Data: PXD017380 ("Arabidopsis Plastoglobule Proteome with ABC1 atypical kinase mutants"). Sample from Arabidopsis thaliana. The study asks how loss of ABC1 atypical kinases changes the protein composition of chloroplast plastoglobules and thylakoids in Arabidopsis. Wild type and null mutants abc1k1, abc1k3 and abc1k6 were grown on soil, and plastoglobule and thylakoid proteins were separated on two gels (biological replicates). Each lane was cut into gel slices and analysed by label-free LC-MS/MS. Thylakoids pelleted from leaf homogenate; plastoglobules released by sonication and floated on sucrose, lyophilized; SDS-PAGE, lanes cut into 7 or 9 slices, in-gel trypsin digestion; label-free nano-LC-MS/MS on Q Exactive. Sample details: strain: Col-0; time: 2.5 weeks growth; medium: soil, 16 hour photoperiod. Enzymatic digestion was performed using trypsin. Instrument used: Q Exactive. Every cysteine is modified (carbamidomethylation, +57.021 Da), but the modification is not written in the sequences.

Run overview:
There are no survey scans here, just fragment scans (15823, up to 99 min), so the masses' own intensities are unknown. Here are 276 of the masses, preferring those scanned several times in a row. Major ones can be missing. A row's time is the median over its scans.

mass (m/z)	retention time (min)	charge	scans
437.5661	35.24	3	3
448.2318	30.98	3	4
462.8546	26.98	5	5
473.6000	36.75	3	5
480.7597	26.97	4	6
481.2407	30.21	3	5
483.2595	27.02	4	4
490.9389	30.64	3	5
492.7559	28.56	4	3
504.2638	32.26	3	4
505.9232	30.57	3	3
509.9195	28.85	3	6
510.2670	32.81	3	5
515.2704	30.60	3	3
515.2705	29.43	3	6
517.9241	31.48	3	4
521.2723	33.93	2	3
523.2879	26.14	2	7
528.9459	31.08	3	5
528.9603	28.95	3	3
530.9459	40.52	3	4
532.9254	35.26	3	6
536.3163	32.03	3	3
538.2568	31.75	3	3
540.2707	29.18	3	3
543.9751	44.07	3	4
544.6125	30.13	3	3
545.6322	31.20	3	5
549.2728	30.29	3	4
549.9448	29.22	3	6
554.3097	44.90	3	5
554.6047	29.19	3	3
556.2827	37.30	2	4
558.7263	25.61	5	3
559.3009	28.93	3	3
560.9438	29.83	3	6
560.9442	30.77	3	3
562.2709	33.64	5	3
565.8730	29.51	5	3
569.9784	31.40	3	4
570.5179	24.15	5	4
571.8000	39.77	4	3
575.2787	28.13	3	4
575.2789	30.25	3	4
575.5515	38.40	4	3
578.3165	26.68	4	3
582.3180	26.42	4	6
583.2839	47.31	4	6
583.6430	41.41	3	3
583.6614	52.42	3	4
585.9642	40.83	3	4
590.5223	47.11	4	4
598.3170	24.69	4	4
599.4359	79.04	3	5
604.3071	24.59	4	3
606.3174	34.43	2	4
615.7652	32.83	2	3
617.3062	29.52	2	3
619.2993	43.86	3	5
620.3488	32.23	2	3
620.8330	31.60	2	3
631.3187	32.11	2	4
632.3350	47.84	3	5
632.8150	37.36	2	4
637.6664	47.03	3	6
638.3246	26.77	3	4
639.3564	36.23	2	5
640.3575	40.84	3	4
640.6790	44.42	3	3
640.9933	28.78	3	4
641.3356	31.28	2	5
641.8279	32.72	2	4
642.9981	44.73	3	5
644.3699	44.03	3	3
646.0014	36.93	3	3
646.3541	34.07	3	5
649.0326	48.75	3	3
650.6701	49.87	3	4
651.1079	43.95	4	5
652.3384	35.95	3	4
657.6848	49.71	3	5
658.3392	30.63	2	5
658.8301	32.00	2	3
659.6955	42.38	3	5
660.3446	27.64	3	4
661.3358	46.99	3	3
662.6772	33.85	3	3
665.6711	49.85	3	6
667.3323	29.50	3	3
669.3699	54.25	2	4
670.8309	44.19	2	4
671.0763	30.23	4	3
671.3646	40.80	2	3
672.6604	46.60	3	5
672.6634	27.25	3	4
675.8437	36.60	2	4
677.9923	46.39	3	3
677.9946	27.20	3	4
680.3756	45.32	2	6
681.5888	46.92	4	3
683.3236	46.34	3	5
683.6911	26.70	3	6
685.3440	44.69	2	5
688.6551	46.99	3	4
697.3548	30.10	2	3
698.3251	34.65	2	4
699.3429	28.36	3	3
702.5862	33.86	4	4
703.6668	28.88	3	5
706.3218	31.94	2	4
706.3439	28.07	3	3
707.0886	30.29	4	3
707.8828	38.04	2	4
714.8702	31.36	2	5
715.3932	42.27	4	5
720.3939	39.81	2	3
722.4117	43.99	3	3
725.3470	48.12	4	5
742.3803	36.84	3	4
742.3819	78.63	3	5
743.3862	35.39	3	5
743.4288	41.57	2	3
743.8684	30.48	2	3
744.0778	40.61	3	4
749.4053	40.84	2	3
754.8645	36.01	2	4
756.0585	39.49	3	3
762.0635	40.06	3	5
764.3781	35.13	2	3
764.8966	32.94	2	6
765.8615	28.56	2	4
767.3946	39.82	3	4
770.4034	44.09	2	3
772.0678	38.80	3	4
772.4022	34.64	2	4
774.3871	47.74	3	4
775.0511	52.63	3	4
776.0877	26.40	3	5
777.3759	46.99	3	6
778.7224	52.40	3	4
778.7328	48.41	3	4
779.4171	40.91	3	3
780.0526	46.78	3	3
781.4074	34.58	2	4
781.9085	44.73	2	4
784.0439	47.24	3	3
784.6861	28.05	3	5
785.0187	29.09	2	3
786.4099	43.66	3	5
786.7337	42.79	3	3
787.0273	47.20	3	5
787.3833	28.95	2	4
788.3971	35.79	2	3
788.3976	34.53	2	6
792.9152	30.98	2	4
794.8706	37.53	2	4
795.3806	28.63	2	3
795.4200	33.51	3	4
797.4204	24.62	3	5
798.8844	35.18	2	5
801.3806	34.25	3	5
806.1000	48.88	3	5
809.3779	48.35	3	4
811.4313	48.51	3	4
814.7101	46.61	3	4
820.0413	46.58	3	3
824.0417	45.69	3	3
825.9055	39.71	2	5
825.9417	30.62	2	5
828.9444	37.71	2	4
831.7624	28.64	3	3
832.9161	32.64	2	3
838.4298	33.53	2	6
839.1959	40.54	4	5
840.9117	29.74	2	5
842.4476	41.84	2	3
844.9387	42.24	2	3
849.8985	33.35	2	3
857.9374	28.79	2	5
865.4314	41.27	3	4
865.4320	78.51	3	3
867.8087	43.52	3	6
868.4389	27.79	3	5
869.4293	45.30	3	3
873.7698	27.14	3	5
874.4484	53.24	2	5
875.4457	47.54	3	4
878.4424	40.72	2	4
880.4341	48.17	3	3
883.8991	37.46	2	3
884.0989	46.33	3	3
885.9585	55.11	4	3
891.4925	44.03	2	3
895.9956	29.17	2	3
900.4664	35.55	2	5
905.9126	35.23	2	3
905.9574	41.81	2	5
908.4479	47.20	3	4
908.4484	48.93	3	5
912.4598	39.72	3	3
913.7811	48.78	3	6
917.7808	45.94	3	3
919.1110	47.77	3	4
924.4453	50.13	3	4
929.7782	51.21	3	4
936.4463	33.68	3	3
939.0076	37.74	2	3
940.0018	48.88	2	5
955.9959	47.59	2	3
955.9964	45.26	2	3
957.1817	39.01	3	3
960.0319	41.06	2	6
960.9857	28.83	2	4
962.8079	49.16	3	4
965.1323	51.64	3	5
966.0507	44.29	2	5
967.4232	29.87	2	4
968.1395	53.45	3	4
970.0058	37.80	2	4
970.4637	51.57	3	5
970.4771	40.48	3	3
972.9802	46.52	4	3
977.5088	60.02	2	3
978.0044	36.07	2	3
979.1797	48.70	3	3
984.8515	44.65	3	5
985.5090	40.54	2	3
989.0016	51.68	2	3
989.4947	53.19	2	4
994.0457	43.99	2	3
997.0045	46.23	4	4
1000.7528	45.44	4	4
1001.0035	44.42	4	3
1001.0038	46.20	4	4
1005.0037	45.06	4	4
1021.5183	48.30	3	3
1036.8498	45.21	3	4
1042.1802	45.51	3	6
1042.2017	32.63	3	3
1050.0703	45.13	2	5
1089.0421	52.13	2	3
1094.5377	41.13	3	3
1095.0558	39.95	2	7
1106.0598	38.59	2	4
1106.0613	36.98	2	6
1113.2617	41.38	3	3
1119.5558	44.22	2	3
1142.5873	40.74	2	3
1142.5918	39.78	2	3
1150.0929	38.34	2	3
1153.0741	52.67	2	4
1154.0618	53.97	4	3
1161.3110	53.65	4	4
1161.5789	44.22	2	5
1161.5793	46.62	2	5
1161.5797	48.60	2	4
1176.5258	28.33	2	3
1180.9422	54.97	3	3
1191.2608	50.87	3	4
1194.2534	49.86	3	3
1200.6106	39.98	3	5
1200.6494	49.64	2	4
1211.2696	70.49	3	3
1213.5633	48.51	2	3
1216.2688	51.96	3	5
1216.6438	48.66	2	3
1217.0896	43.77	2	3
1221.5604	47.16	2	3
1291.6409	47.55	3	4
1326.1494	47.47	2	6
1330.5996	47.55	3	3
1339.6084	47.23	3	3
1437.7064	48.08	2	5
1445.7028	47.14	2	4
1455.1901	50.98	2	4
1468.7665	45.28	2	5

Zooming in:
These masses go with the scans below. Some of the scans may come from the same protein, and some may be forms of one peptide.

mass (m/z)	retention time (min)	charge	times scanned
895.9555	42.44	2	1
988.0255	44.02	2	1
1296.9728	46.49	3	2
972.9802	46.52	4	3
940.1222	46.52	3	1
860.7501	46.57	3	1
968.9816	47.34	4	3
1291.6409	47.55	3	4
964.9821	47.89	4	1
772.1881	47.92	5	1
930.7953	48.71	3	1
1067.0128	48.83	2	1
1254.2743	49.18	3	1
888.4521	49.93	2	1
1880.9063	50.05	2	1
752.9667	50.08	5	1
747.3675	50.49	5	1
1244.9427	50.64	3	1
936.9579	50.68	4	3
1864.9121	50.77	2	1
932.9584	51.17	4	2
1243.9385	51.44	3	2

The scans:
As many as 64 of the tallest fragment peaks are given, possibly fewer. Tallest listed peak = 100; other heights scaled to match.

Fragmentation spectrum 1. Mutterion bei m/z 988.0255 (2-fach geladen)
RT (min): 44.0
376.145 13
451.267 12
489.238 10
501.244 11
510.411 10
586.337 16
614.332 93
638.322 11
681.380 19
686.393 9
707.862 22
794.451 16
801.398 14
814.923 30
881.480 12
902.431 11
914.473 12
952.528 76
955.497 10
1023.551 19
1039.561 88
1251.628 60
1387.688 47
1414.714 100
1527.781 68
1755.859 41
Peptide candidates:
* KGEWLPGLASPDYLTGSLA - fairly confident
Protein: Chlorophyll a-b binding protein 4, chloroplastic (LHCA4, P27521)
Matched peaks: int PDYL (489.238), b4 (501.244), a5 (586.337), b5 (614.332), b13 2+ (707.862), b15 2+ (814.923), b8 (881.480), b9 (952.528), b10 (1039.561), b12 (1251.628), b13 (1414.714), b14 (1527.781), b17-NH3 (1755.859)

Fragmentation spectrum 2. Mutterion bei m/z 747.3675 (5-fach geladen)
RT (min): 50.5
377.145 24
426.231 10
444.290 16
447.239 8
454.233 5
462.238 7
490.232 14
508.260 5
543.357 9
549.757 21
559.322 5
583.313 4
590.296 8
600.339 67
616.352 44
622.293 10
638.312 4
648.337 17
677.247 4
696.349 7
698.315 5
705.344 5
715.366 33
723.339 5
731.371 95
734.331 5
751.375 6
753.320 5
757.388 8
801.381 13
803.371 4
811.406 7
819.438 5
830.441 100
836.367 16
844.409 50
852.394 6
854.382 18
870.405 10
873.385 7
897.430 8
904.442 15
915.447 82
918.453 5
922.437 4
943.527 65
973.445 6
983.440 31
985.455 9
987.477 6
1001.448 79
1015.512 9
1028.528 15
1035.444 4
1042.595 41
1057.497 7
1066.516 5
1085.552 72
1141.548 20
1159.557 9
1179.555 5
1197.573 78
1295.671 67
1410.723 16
Peptide candidates:
* GEW[+3.9949]LPGLASPDYLTGSLAGDNGFDPLGLAEDPENLK - tentative
Protein: Chlorophyll a-b binding protein 4, chloroplastic (LHCA4, P27521), if the peptide is right
Matched peaks: b3 (377.145), int PENL (454.233), a4 (462.238), b4 (490.232), y5-NH3 (583.313), y5 (600.339), y12 2+ (648.337), y6 (715.366), b7 (757.388), y7 (844.409), b9-H2O (897.430), b9 (915.447), y17 2+ (922.437), y9 (1028.528), y10 (1085.552), y12 (1295.671), y13 (1410.723)

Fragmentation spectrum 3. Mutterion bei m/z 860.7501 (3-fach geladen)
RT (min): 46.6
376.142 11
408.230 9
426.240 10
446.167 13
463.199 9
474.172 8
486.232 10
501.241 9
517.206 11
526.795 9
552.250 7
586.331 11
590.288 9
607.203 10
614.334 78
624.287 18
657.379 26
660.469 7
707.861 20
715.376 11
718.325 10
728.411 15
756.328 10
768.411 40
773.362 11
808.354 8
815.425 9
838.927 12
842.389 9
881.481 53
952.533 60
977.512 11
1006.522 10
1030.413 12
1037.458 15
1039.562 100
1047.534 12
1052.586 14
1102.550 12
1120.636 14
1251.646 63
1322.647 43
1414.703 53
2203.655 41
Compared with scan 1, the neutral mass is about 605.19 Da heavier. The peaks in common include scan 1's b4, b5, b8, b9, b10, b12, b13 and b13 2+.
Peptide candidates:
* KGEWLPGLASPDYLTGSLAGDNGFD - fairly confident
Protein: Chlorophyll a-b binding protein 4, chloroplastic (LHCA4, P27521)
Matched peaks: int PGLAS (426.240), b4 (501.241), int PDYLT (590.288), y6-NH3 (607.203), b5 (614.334), b13 2+ (707.861), b7 (768.411), y8 (808.354), b8 (881.481), b9 (952.533), b10 (1039.562), b12 (1251.646), b13 (1414.703)

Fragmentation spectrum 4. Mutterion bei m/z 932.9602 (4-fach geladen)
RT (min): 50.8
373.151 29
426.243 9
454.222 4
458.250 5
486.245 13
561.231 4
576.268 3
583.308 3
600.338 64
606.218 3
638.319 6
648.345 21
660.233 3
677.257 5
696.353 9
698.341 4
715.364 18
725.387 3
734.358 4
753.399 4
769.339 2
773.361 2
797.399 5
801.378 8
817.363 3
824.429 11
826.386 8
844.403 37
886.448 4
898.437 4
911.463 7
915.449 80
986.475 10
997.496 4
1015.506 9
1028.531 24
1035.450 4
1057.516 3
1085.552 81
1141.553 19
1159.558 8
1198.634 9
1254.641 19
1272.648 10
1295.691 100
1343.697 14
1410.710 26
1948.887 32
Peptide candidates:
* GEWLPGLASPDYLTGSLAGDNGFDPLGLAEDPENLK - fairly confident
Protein: Chlorophyll a-b binding protein 4, chloroplastic (LHCA4, P27521)
Matched peaks: b3 (373.151), y5-NH3 (583.308), y5 (600.338), y12 2+ (648.345), y6-NH3 (698.341), y6 (715.364), b7 (753.399), b8 (824.429), y7-H2O (826.386), y7 (844.403), b9 (911.463), y8 (915.449), y19 2+ (986.475), y9 (1028.531), y10 (1085.552), y11 (1198.634), y12 (1295.691), y13 (1410.710)

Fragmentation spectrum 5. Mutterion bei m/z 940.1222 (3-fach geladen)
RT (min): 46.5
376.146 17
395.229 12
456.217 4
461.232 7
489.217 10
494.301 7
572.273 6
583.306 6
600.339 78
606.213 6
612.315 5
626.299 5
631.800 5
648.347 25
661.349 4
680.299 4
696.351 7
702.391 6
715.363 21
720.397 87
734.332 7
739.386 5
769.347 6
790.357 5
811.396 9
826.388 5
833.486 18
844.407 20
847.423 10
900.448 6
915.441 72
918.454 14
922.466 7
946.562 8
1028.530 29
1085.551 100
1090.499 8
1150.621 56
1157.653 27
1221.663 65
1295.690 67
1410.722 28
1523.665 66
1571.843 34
Against scan 4, this peptide measures about 910.47 Da lighter. Shared peaks include scan 4's y6, y7, y8, y9, y10, y12, y12 2+ and y13.
Peptide candidates:
* PDYLTGSLAGDNGFDPLGLAEDPENLK - confident
Protein: Chlorophyll a-b binding protein 4, chloroplastic (LHCA4, P27521)
Matched peaks: b3 (376.146), b5-H2O (572.273), y5-NH3 (583.306), y5 (600.339), y12 2+ (648.347), y6 (715.363), b7 (734.332), y7-H2O (826.388), y7 (844.407), b8 (847.423), b9-H2O (900.448), y8 (915.441), b9 (918.454), y9 (1028.530), y10 (1085.551), b11 (1090.499), y12 (1295.690), y13 (1410.722), b15 (1523.665)

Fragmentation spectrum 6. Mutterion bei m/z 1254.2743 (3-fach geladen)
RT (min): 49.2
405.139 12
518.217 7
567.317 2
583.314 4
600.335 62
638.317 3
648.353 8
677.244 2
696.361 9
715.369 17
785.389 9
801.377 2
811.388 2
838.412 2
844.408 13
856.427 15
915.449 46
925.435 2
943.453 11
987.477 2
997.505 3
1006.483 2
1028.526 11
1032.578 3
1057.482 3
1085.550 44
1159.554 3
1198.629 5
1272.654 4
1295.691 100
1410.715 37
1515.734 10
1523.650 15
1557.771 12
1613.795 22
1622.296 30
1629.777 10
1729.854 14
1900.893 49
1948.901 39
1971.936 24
Peptide candidates:
* GEW[+31.9898]LPGLASPDYLTGSLAGDNGFDPLGLAEDPENLK - tentative
Protein: Chlorophyll a-b binding protein 4, chloroplastic (LHCA4, P27521), if the peptide is right
Matched peaks: b3 (405.139), b4 (518.217), y5-NH3 (583.314), y5 (600.335), y12 2+ (648.353), y6 (715.369), b7 (785.389), b8-H2O (838.412), y7 (844.408), b8 (856.427), y8 (915.449), b9-H2O (925.435), b9 (943.453), y9 (1028.526), y10 (1085.550), y11 (1198.629), y12 (1295.691), y13 (1410.715), y14 (1557.771), y32-NH3 2+ (1613.795), y32 2+ (1622.296), y18 (1900.893), y19 (1971.936)

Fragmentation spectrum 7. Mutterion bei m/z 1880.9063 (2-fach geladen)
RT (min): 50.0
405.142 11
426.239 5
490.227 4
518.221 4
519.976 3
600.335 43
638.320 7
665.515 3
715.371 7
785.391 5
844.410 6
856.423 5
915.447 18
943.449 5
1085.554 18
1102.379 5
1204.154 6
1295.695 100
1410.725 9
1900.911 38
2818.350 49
Peptide candidates:
* GEW[+31.9898]LPGLASPDYLTGSLAGDNGFDPLGLAEDPENLK - tentative
Protein: Chlorophyll a-b binding protein 4, chloroplastic (LHCA4, P27521), if the peptide is right
Matched peaks: b3 (405.142), int PGLAS (426.239), b4 (518.221), y5 (600.335), y6 (715.371), b7 (785.391), y7 (844.410), b8 (856.423), y8 (915.447), b9 (943.449), y10 (1085.554), y12 (1295.695), y13 (1410.725), y18 (1900.911), y27 (2818.350)

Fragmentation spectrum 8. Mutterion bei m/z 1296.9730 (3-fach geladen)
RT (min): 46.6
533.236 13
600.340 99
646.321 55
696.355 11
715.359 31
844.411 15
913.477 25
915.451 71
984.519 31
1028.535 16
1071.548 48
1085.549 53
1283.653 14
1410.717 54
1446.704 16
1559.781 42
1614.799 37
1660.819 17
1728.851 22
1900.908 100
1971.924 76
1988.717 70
Relative to scan 4, this peptide measures about 160.09 Da heavier. Shared peaks include scan 4's y5, y6, y7, y8, y9, y10 and y13. Shifted by that mass: scan 4's b3 to 533.236 (b4 here), b7 to 913.477 (b8 here), b8 to 984.519 (b9 here), b9 to 1071.548 (b10 here).
Peptide candidates:
* KGEW[+31.9898]LPGLASPDYLTGSLAGDNGFDPLGLAEDPENLK - fairly confident
Protein: Chlorophyll a-b binding protein 4, chloroplastic (LHCA4, P27521)
Matched peaks: b4 (533.236), y5 (600.340), b5 (646.321), y6 (715.359), y7 (844.411), b8 (913.477), y8 (915.451), b9 (984.519), y9 (1028.535), b10 (1071.548), y10 (1085.549), y13 (1410.717), b13 (1446.704), b14 (1559.781), y15 (1614.799), b15 (1660.819), y16 (1728.851), y18 (1900.908), y19 (1971.924)

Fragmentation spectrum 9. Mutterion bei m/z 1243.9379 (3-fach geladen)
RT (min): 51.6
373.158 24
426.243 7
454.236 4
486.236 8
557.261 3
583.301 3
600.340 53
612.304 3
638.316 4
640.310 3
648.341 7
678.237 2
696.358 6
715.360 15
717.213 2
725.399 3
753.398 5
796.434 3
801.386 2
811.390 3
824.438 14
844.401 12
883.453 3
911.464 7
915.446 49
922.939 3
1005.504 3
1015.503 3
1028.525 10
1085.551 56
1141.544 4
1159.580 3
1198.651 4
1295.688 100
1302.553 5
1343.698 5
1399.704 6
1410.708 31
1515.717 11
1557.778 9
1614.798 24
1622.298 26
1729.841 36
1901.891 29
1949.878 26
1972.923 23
Relative to scan 4, this peptide measures about 0.98 Da heavier. Shared peaks include that scan's y7, y8, y9, y10, y11, y12, y12 2+ and y13.
Peptide candidates:
* GEWLPGLASPDYLTGSLAGDN[+0.9840]GFDPLGLAEDPENLK - fairly confident
Protein: Chlorophyll a-b binding protein 4, chloroplastic (LHCA4, P27521)
Matched peaks: b4 (486.236), y5-NH3 (583.301), y5 (600.340), b6 (640.310), y12 2+ (648.341), y6 (715.360), a7 (725.399), b7 (753.398), a8 (796.434), b8 (824.438), y7 (844.401), b9 (911.464), y8 (915.446), y17 2+ (922.939), y9 (1028.525), y10 (1085.551), y11 (1198.651), y12 (1295.688), b13 (1399.704), y13 (1410.708), b15 (1557.778), y15 (1614.798), y16 (1729.841), y18 (1901.891), y19 (1972.923)

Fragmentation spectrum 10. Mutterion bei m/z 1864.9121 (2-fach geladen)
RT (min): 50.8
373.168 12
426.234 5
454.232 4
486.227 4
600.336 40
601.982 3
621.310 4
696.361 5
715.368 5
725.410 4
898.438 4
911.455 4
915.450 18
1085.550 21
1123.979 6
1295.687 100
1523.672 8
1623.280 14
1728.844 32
Same neutral mass as scan 4, at another charge and at about the same time. Recurring here: scan 4's b9, y5, y6, y8, y10 and y12.
Peptide candidates:
* GEWLPGLASPDYLTGSLAGDNGFDPLGLAEDPENLK - tentative
Protein: Chlorophyll a-b binding protein 4, chloroplastic (LHCA4, P27521), if the peptide is right
Matched peaks: int PGLAS (426.234), int PENL (454.232), b4 (486.227), y5 (600.336), y6 (715.368), b9 (911.455), y8 (915.450), y10 (1085.550), y12 (1295.687), y16 (1728.844)

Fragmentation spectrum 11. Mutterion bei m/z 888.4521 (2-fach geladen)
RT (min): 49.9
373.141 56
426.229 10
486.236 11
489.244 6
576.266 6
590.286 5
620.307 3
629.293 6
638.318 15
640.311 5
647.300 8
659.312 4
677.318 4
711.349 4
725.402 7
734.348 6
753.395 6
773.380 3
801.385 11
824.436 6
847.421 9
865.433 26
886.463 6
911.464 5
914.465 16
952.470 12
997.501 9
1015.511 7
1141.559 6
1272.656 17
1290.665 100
Relative to scan 4, the neutral mass is about 1952.92 Da lighter. The peaks in common include scan 4's b7, b8 and b9.
Peptide candidates:
* GEWLPGLASPDYLTGSL - fairly confident
Protein: Chlorophyll a-b binding protein 4, chloroplastic (LHCA4, P27521)
Matched peaks: b4 (486.236), int PDYLT (590.286), b6 (640.311), a7 (725.402), b7 (753.395), b8 (824.436), y8-H2O (847.421), y8 (865.433), b9 (911.464), y9 (952.470), y13-H2O (1272.656), y13 (1290.665)

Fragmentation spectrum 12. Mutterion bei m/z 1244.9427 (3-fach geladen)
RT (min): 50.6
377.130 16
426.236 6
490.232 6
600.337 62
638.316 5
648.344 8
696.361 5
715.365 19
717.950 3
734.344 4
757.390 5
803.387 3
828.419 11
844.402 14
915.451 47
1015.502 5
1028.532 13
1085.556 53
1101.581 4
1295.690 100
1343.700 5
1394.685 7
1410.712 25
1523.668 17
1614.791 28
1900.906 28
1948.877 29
Peptide candidates:
* GEW[+3.9949]LPGLASPDYLTGSLAGDNGFDPLGLAEDPENLK - doubtful
Protein: Chlorophyll a-b binding protein 4, chloroplastic (LHCA4, P27521), if the peptide is right
Matched peaks: int PGLAS (426.236), b4 (490.232), y5 (600.337), y12 2+ (648.344), y6 (715.365), b7 (757.390), b8 (828.419), y7 (844.402), b9 (915.451), y9 (1028.532), y10 (1085.556), y12 (1295.690), y13 (1410.712), y15 (1614.791), y18 (1900.906)

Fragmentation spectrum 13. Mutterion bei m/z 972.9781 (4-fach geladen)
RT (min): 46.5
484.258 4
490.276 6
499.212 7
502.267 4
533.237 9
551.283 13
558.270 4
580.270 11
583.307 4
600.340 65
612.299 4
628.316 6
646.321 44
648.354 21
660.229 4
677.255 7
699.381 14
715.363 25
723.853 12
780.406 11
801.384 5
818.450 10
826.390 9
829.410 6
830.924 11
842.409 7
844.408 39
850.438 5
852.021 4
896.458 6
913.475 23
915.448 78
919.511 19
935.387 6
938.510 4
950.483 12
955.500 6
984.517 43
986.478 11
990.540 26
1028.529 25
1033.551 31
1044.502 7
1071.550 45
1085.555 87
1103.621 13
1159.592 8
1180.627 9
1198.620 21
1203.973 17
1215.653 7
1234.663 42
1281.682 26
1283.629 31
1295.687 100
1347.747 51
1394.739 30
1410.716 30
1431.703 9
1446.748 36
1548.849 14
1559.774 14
The same neutral mass as scan 8, at another charge and at about the same time. Recurring here: scan 8's b14, y5, y6, y7, y8, y9, y10 and y13.
Peptide candidates:
* KGEW[+31.9898]LPGLASPDYLTGSLAGDNGFDPLGLAEDPENLK - fairly confident
Protein: Chlorophyll a-b binding protein 4, chloroplastic (LHCA4, P27521)
Matched peaks: b4 (533.237), y5-NH3 (583.307), y5 (600.340), b5-H2O (628.316), b5 (646.321), y12 2+ (648.354), y6 (715.363), b13 2+ (723.853), y7-H2O (826.390), b15 2+ (830.924), y7 (844.408), b8-NH3 (896.458), b8 (913.475), y8 (915.448), b18-H2O 2+ (950.483), b9 (984.517), y19 2+ (986.478), y9 (1028.529), b10 (1071.550), y10 (1085.555), y11-H2O (1180.627), y11 (1198.620), b12 (1283.629), y12 (1295.687), y13 (1410.716), b14 (1559.774)

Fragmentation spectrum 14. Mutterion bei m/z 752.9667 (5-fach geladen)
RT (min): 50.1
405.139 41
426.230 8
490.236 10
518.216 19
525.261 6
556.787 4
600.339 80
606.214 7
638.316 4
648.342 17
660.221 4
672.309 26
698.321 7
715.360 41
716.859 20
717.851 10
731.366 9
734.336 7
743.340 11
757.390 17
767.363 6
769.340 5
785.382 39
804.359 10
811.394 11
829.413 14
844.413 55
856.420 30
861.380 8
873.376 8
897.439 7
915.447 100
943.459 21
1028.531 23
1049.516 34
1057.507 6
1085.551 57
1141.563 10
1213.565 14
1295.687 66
Peptide candidates:
* GEW[+31.9898]LPGLASPDYLTGSLAGDNGFDPLGLAEDPENLK - tentative
Protein: Chlorophyll a-b binding protein 4, chloroplastic (LHCA4, P27521), if the peptide is right
Matched peaks: b3 (405.139), b4 (518.216), y5 (600.339), y12 2+ (648.342), b6 (672.309), y6 (715.360), a7 (757.390), b7-H2O (767.363), b7 (785.382), y7 (844.413), b8 (856.420), y8-H2O (897.439), y8 (915.447), b9 (943.459), y9 (1028.531), y10 (1085.551), y12 (1295.687)

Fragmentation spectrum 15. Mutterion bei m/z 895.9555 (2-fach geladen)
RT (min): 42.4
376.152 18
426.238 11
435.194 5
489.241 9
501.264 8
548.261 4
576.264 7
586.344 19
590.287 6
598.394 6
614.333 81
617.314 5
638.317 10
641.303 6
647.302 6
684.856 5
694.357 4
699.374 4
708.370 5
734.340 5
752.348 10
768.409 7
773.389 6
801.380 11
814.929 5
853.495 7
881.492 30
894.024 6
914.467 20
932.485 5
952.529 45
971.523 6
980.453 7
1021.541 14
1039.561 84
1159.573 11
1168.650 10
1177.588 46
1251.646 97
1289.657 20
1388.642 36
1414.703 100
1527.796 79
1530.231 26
Compared with scan 1, the neutral mass is about 184.14 Da lighter. Recurring here: scan 1's b5, b8, b9, b10, b12, b13, b14 and b15 2+.
Peptide candidates:
* KGEWLPGLASPDYLTGS - confident
Protein: Chlorophyll a-b binding protein 4, chloroplastic (LHCA4, P27521)
Matched peaks: int PDY (376.152), int PGLAS (426.238), int PDYLT (590.287), b5 (614.333), b12-H2O 2+ (617.314), int PDYLTG (647.302), b6-NH3 (694.357), y7-H2O (734.340), y7 (752.348), b7 (768.409), b15 2+ (814.929), a8 (853.495), b8 (881.492), b9 (952.529), b10-H2O (1021.541), b10 (1039.561), y12-H2O (1159.573), y12 (1177.588), b12 (1251.646), b13 (1414.703), b14 (1527.796)

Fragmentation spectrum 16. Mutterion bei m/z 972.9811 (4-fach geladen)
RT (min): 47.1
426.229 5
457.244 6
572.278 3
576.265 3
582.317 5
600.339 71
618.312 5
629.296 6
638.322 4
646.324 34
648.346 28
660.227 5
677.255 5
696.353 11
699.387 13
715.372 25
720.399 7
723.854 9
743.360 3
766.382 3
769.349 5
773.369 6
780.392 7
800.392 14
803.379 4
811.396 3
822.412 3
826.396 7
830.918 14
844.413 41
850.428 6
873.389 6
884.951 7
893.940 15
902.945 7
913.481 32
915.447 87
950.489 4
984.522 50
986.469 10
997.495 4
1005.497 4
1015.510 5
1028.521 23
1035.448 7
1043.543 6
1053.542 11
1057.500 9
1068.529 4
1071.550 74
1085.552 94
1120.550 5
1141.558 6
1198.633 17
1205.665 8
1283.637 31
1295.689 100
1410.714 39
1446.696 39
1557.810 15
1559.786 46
The same neutral mass as scan 8, at another charge. Shared peaks include that scan's b14, y5, y6, y7, y8, y9, y10 and y13.
Peptide candidates:
* KGEW[+31.9898]LPGLASPDYLTGSLAGDNGFDPLGLAEDPENLK - fairly confident
Protein: Chlorophyll a-b binding protein 4, chloroplastic (LHCA4, P27521)
Matched peaks: b8 2+ (457.244), y5-H2O (582.317), y5 (600.339), b5-NH3 (629.296), b5 (646.324), y12 2+ (648.346), y6 (715.372), b13 2+ (723.854), b14 2+ (780.392), b7 (800.392), b15-NH3 2+ (822.412), y7-H2O (826.396), b15 2+ (830.918), y7 (844.413), b16-H2O 2+ (850.428), b17-H2O 2+ (893.940), b17 2+ (902.945), b8 (913.481), y8 (915.447), b18-H2O 2+ (950.489), b9 (984.522), y19 2+ (986.469), y9 (1028.521), b10-H2O (1053.542), y10-NH3 (1068.529), b10 (1071.550), y10 (1085.552), y11 (1198.633), b12 (1283.637), y12 (1295.689), y13 (1410.714), b13 (1446.696), y14 (1557.810), b14 (1559.786)

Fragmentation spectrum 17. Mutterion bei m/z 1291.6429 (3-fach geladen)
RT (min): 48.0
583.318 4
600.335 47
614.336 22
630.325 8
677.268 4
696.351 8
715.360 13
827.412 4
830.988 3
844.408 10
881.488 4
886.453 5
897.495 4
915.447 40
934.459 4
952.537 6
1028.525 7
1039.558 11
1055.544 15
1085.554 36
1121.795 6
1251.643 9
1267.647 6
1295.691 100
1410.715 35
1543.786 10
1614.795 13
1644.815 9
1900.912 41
Peptide candidates:
* KGEWLP[+15.9949]GLASPDYLTGSLAGDNGFDPLGLAEDPENLK - doubtful
* KGEWLPGLASP[+15.9949]DYLTGSLAGDNGFDPLGLAEDPENLK - doubtful
The peaks do not settle the modification site.
Protein: Chlorophyll a-b binding protein 4, chloroplastic (LHCA4, P27521), if the peptide is right
Matched peaks for the first candidate: y5-NH3 (583.318), y5 (600.335), b5 (614.336), y6 (715.360), y7 (844.408), b8 (897.495), y8 (915.447), y9 (1028.525), b10 (1055.544), y10 (1085.554), b12 (1267.647), y12 (1295.691), y13 (1410.715), b14 (1543.786), y15 (1614.795), b15 (1644.815), y18 (1900.912)

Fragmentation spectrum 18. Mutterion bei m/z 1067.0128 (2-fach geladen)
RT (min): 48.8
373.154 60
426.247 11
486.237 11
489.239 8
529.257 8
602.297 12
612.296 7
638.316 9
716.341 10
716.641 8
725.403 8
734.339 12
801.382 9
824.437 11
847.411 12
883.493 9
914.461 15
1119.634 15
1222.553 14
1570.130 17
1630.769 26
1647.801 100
Compared with scan 11, this peptide measures about 357.12 Da heavier. Recurring here: scan 11's b4 and b8. Shifted by that mass: that scan's y8 to 1222.553 (y12 here), y13 to 1647.801 (y17 here).
Peptide candidates:
* GEWLPGLASPDYLTGSLAGDN - fairly confident
Protein: Chlorophyll a-b binding protein 4, chloroplastic (LHCA4, P27521)
Matched peaks: b3 (373.154), b4 (486.237), y5 (489.239), y8-H2O (716.341), y8 (734.339), b8 (824.437), y9 (847.411), y12 (1222.553), y17-NH3 (1630.769), y17 (1647.801)

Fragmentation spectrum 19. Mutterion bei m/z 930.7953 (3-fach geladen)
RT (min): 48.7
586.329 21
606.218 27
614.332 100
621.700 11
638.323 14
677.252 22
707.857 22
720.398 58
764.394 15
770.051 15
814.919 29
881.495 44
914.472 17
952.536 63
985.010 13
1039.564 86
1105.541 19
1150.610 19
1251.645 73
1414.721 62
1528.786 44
Compared with scan 3, this peptide measures about 210.14 Da heavier. The peaks in common include that scan's b5, b8, b9, b10, b12, b13 and b13 2+.
Peptide candidates:
* KGEWLPGLASPDYLTGSLAGDNGFDPL - fairly confident
Protein: Chlorophyll a-b binding protein 4, chloroplastic (LHCA4, P27521)
Matched peaks: b5 (614.332), b13 2+ (707.857), b14 2+ (764.394), b15 2+ (814.919), b8 (881.495), b9 (952.536), b10 (1039.564), y11 (1105.541), b12 (1251.645), b13 (1414.721)

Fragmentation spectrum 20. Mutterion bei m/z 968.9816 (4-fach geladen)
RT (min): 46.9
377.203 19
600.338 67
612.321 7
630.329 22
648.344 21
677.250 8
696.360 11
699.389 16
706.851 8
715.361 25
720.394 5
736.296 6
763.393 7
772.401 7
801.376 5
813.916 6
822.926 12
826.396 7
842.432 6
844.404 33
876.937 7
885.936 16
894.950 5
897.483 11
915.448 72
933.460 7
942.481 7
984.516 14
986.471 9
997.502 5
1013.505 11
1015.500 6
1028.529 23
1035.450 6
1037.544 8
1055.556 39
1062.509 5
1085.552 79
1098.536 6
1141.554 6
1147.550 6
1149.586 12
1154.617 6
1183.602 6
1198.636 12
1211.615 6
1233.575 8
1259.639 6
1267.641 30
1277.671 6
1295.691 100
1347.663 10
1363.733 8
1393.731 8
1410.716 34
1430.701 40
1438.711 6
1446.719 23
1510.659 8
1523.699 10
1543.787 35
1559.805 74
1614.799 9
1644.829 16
Relative to scan 13, the neutral mass is about 15.99 Da lighter. Shared peaks include scan 13's y8, y9, y10, y11, y12, y12 2+, y13 and y19 2+. Moved by the same mass: that scan's b5 to 630.329, b8 to 897.483, b10 to 1055.556, b12 to 1267.641, b14 to 1543.787.
Peptide candidates:
* KGEW[+15.9949]LPGLASPDYLTGSLAGDNGFDPLGLAEDPENLK - leaning
Protein: Chlorophyll a-b binding protein 4, chloroplastic (LHCA4, P27521), if the peptide is right
Matched peaks: y5 (600.338), b5-H2O (612.321), b5 (630.329), y12 2+ (648.344), b13-H2O 2+ (706.851), y6 (715.361), b14-H2O 2+ (763.393), b14 2+ (772.401), b15-H2O 2+ (813.916), b15 2+ (822.926), y7-H2O (826.396), b16-H2O 2+ (842.432), y7 (844.404), b17-H2O 2+ (885.936), b17 2+ (894.950), b8 (897.483), y8 (915.448), b18-H2O 2+ (942.481), y19 2+ (986.471), y9 (1028.529), b10-H2O (1037.544), b10 (1055.556), y10 (1085.552), y11 (1198.636), b12 (1267.641), y12-H2O (1277.671), y12 (1295.691), y13 (1410.716), b13 (1430.701), b14 (1543.787), y15 (1614.799), b15 (1644.829)

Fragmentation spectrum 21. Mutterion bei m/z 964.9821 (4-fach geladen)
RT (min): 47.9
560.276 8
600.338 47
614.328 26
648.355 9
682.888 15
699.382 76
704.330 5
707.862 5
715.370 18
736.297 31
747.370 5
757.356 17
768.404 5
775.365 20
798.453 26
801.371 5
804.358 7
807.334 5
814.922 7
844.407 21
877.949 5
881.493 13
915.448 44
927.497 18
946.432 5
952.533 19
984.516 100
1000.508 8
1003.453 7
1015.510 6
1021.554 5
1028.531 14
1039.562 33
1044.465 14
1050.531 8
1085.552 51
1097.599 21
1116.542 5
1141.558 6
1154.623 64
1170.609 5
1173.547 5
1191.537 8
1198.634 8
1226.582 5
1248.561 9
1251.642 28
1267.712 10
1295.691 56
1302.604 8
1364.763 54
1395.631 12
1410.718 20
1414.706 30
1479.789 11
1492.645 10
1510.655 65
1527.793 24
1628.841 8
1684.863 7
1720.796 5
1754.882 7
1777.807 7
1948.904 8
Compared with scan 13, this peptide measures about 31.98 Da lighter. Shared peaks include that scan's y7, y8, y9, y10, y11, y12, y12 2+ and y13. Shifted by that mass: that scan's b5 to 614.328, b8 to 881.493, b9 to 952.533, b10 to 1039.562, b12 to 1251.642.
Peptide candidates:
* KGEWLPGLASPDYLTGSLAGDNGFDPLGLAEDPENLK - confident
Protein: Chlorophyll a-b binding protein 4, chloroplastic (LHCA4, P27521)
Matched peaks: y5 (600.338), b5 (614.328), y12 2+ (648.355), b13 2+ (707.862), y6 (715.370), b7 (768.404), b15 2+ (814.922), y7 (844.407), b17-H2O 2+ (877.949), b8 (881.493), y8 (915.448), b9 (952.533), b10-H2O (1021.554), y9 (1028.531), b10 (1039.562), y10 (1085.552), b23-H2O 2+ (1141.558), y11 (1198.634), b12 (1251.642), y12 (1295.691), y13 (1410.718), b13 (1414.706), b14 (1527.793), b15 (1628.841), b17-H2O (1754.882)

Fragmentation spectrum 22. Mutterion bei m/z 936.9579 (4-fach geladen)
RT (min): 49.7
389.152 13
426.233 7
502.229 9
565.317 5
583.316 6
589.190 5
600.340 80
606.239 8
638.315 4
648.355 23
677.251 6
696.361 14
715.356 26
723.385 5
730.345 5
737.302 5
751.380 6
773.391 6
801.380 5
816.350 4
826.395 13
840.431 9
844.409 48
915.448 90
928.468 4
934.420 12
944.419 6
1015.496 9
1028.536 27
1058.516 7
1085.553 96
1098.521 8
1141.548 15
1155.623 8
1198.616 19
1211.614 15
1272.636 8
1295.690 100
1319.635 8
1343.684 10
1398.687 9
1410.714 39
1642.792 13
Peptide candidates:
* GEW[+15.9949]LPGLASPDYLTGSLAGDNGFDPLGLAEDPENLK - doubtful
Protein: Chlorophyll a-b binding protein 4, chloroplastic (LHCA4, P27521), if the peptide is right
Matched peaks: b3 (389.152), b4 (502.229), y5-NH3 (583.316), y5 (600.340), y12 2+ (648.355), y6 (715.356), b7-H2O (751.380), y7-H2O (826.395), b8 (840.431), y7 (844.409), y8 (915.448), y9 (1028.536), y10 (1085.553), y11 (1198.616), y12 (1295.690), y13 (1410.714), b16-H2O (1642.792)

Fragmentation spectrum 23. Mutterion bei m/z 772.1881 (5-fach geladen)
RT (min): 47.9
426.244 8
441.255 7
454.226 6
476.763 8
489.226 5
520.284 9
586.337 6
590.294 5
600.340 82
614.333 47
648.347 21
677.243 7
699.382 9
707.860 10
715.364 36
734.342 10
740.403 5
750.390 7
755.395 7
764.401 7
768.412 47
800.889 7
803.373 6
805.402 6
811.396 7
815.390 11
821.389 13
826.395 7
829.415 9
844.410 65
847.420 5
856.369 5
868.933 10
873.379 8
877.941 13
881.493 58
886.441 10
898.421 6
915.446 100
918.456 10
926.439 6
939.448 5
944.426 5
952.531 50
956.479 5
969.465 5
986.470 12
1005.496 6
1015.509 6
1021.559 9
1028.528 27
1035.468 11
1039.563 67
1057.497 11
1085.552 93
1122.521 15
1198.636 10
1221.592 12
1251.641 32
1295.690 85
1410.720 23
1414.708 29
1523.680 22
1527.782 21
The same neutral mass as scan 21, in a different charge state and at about the same time. The peaks in common include scan 21's y7, y8, y9, y10, y11, y12, y12 2+ and y13.
Peptide candidates:
* KGEWLPGLASPDYLTGSLAGDNGFDPLGLAEDPENLK - confident
Protein: Chlorophyll a-b binding protein 4, chloroplastic (LHCA4, P27521)
Matched peaks: b8 2+ (441.255), b9 2+ (476.763), b10 2+ (520.284), a5 (586.337), y5 (600.340), b5 (614.333), y12 2+ (648.347), b13 2+ (707.860), y6 (715.364), b7-H2O (750.390), b14-H2O 2+ (755.395), b14 2+ (764.401), b7 (768.412), y7-H2O (826.395), y7 (844.410), b17-H2O 2+ (877.941), b8 (881.493), y8-NH3 (898.421), y8 (915.446), b9 (952.531), y19 2+ (986.470), b10-H2O (1021.559), y9 (1028.528), b10 (1039.563), y10 (1085.552), y11 (1198.636), b12 (1251.641), y12 (1295.690), y13 (1410.720), b13 (1414.708), b14 (1527.782)

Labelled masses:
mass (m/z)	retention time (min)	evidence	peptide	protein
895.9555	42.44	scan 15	KGEWLPGLASPDYLTGS	LHCA4
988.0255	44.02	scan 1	KGEWLPGLASPDYLTGSLA	LHCA4
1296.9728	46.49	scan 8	KGEW[+31.9898]LPGLASPDYLTGSLAGDNGFDPLGLAEDPENLK	LHCA4
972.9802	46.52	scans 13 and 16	KGEW[+31.9898]LPGLASPDYLTGSLAGDNGFDPLGLAEDPENLK	LHCA4
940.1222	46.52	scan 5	PDYLTGSLAGDNGFDPLGLAEDPENLK	LHCA4
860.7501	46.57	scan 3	KGEWLPGLASPDYLTGSLAGDNGFD	LHCA4
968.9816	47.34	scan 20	KGEW[+15.9949]LPGLASPDYLTGSLAGDNGFDPLGLAEDPENLK (uncertain)	LHCA4, if the peptide is right
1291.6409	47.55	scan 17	KGEWLP[+15.9949]GLASPDYLTGSLAGDNGFDPLGLAEDPENLK (only a guess)	LHCA4, if the peptide is right
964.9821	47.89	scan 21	KGEWLPGLASPDYLTGSLAGDNGFDPLGLAEDPENLK	LHCA4
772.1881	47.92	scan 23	KGEWLPGLASPDYLTGSLAGDNGFDPLGLAEDPENLK	LHCA4
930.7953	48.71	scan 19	KGEWLPGLASPDYLTGSLAGDNGFDPL	LHCA4
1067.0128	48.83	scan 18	GEWLPGLASPDYLTGSLAGDN	LHCA4
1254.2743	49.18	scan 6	GEW[+31.9898]LPGLASPDYLTGSLAGDNGFDPLGLAEDPENLK (only a guess)	LHCA4, if the peptide is right
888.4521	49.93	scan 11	GEWLPGLASPDYLTGSL	LHCA4
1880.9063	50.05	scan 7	GEW[+31.9898]LPGLASPDYLTGSLAGDNGFDPLGLAEDPENLK (only a guess)	LHCA4, if the peptide is right
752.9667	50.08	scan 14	GEW[+31.9898]LPGLASPDYLTGSLAGDNGFDPLGLAEDPENLK (only a guess)	LHCA4, if the peptide is right
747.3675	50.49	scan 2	GEW[+3.9949]LPGLASPDYLTGSLAGDNGFDPLGLAEDPENLK (only a guess)	LHCA4, if the peptide is right
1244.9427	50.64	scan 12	GEW[+3.9949]LPGLASPDYLTGSLAGDNGFDPLGLAEDPENLK (only a guess)	LHCA4, if the peptide is right
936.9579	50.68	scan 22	GEW[+15.9949]LPGLASPDYLTGSLAGDNGFDPLGLAEDPENLK (only a guess)	LHCA4, if the peptide is right
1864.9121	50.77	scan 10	GEWLPGLASPDYLTGSLAGDNGFDPLGLAEDPENLK (uncertain)	LHCA4, if the peptide is right
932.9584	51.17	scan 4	GEWLPGLASPDYLTGSLAGDNGFDPLGLAEDPENLK	LHCA4
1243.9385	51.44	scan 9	GEWLPGLASPDYLTGSLAGDN[+0.9840]GFDPLGLAEDPENLK	LHCA4

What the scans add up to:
- Scans 1, 3, 4, 5, 8, 9, 11, 13, 15, 16, 18, 19, 21 and 23: 9 peptides of Chlorophyll a-b binding protein 4, chloroplastic (LHCA4, P27521). These scans cover residues 54-90 of its 251 residues. Scans 2, 6, 7, 10, 12, 14, 17, 20 and 22 may belong here too.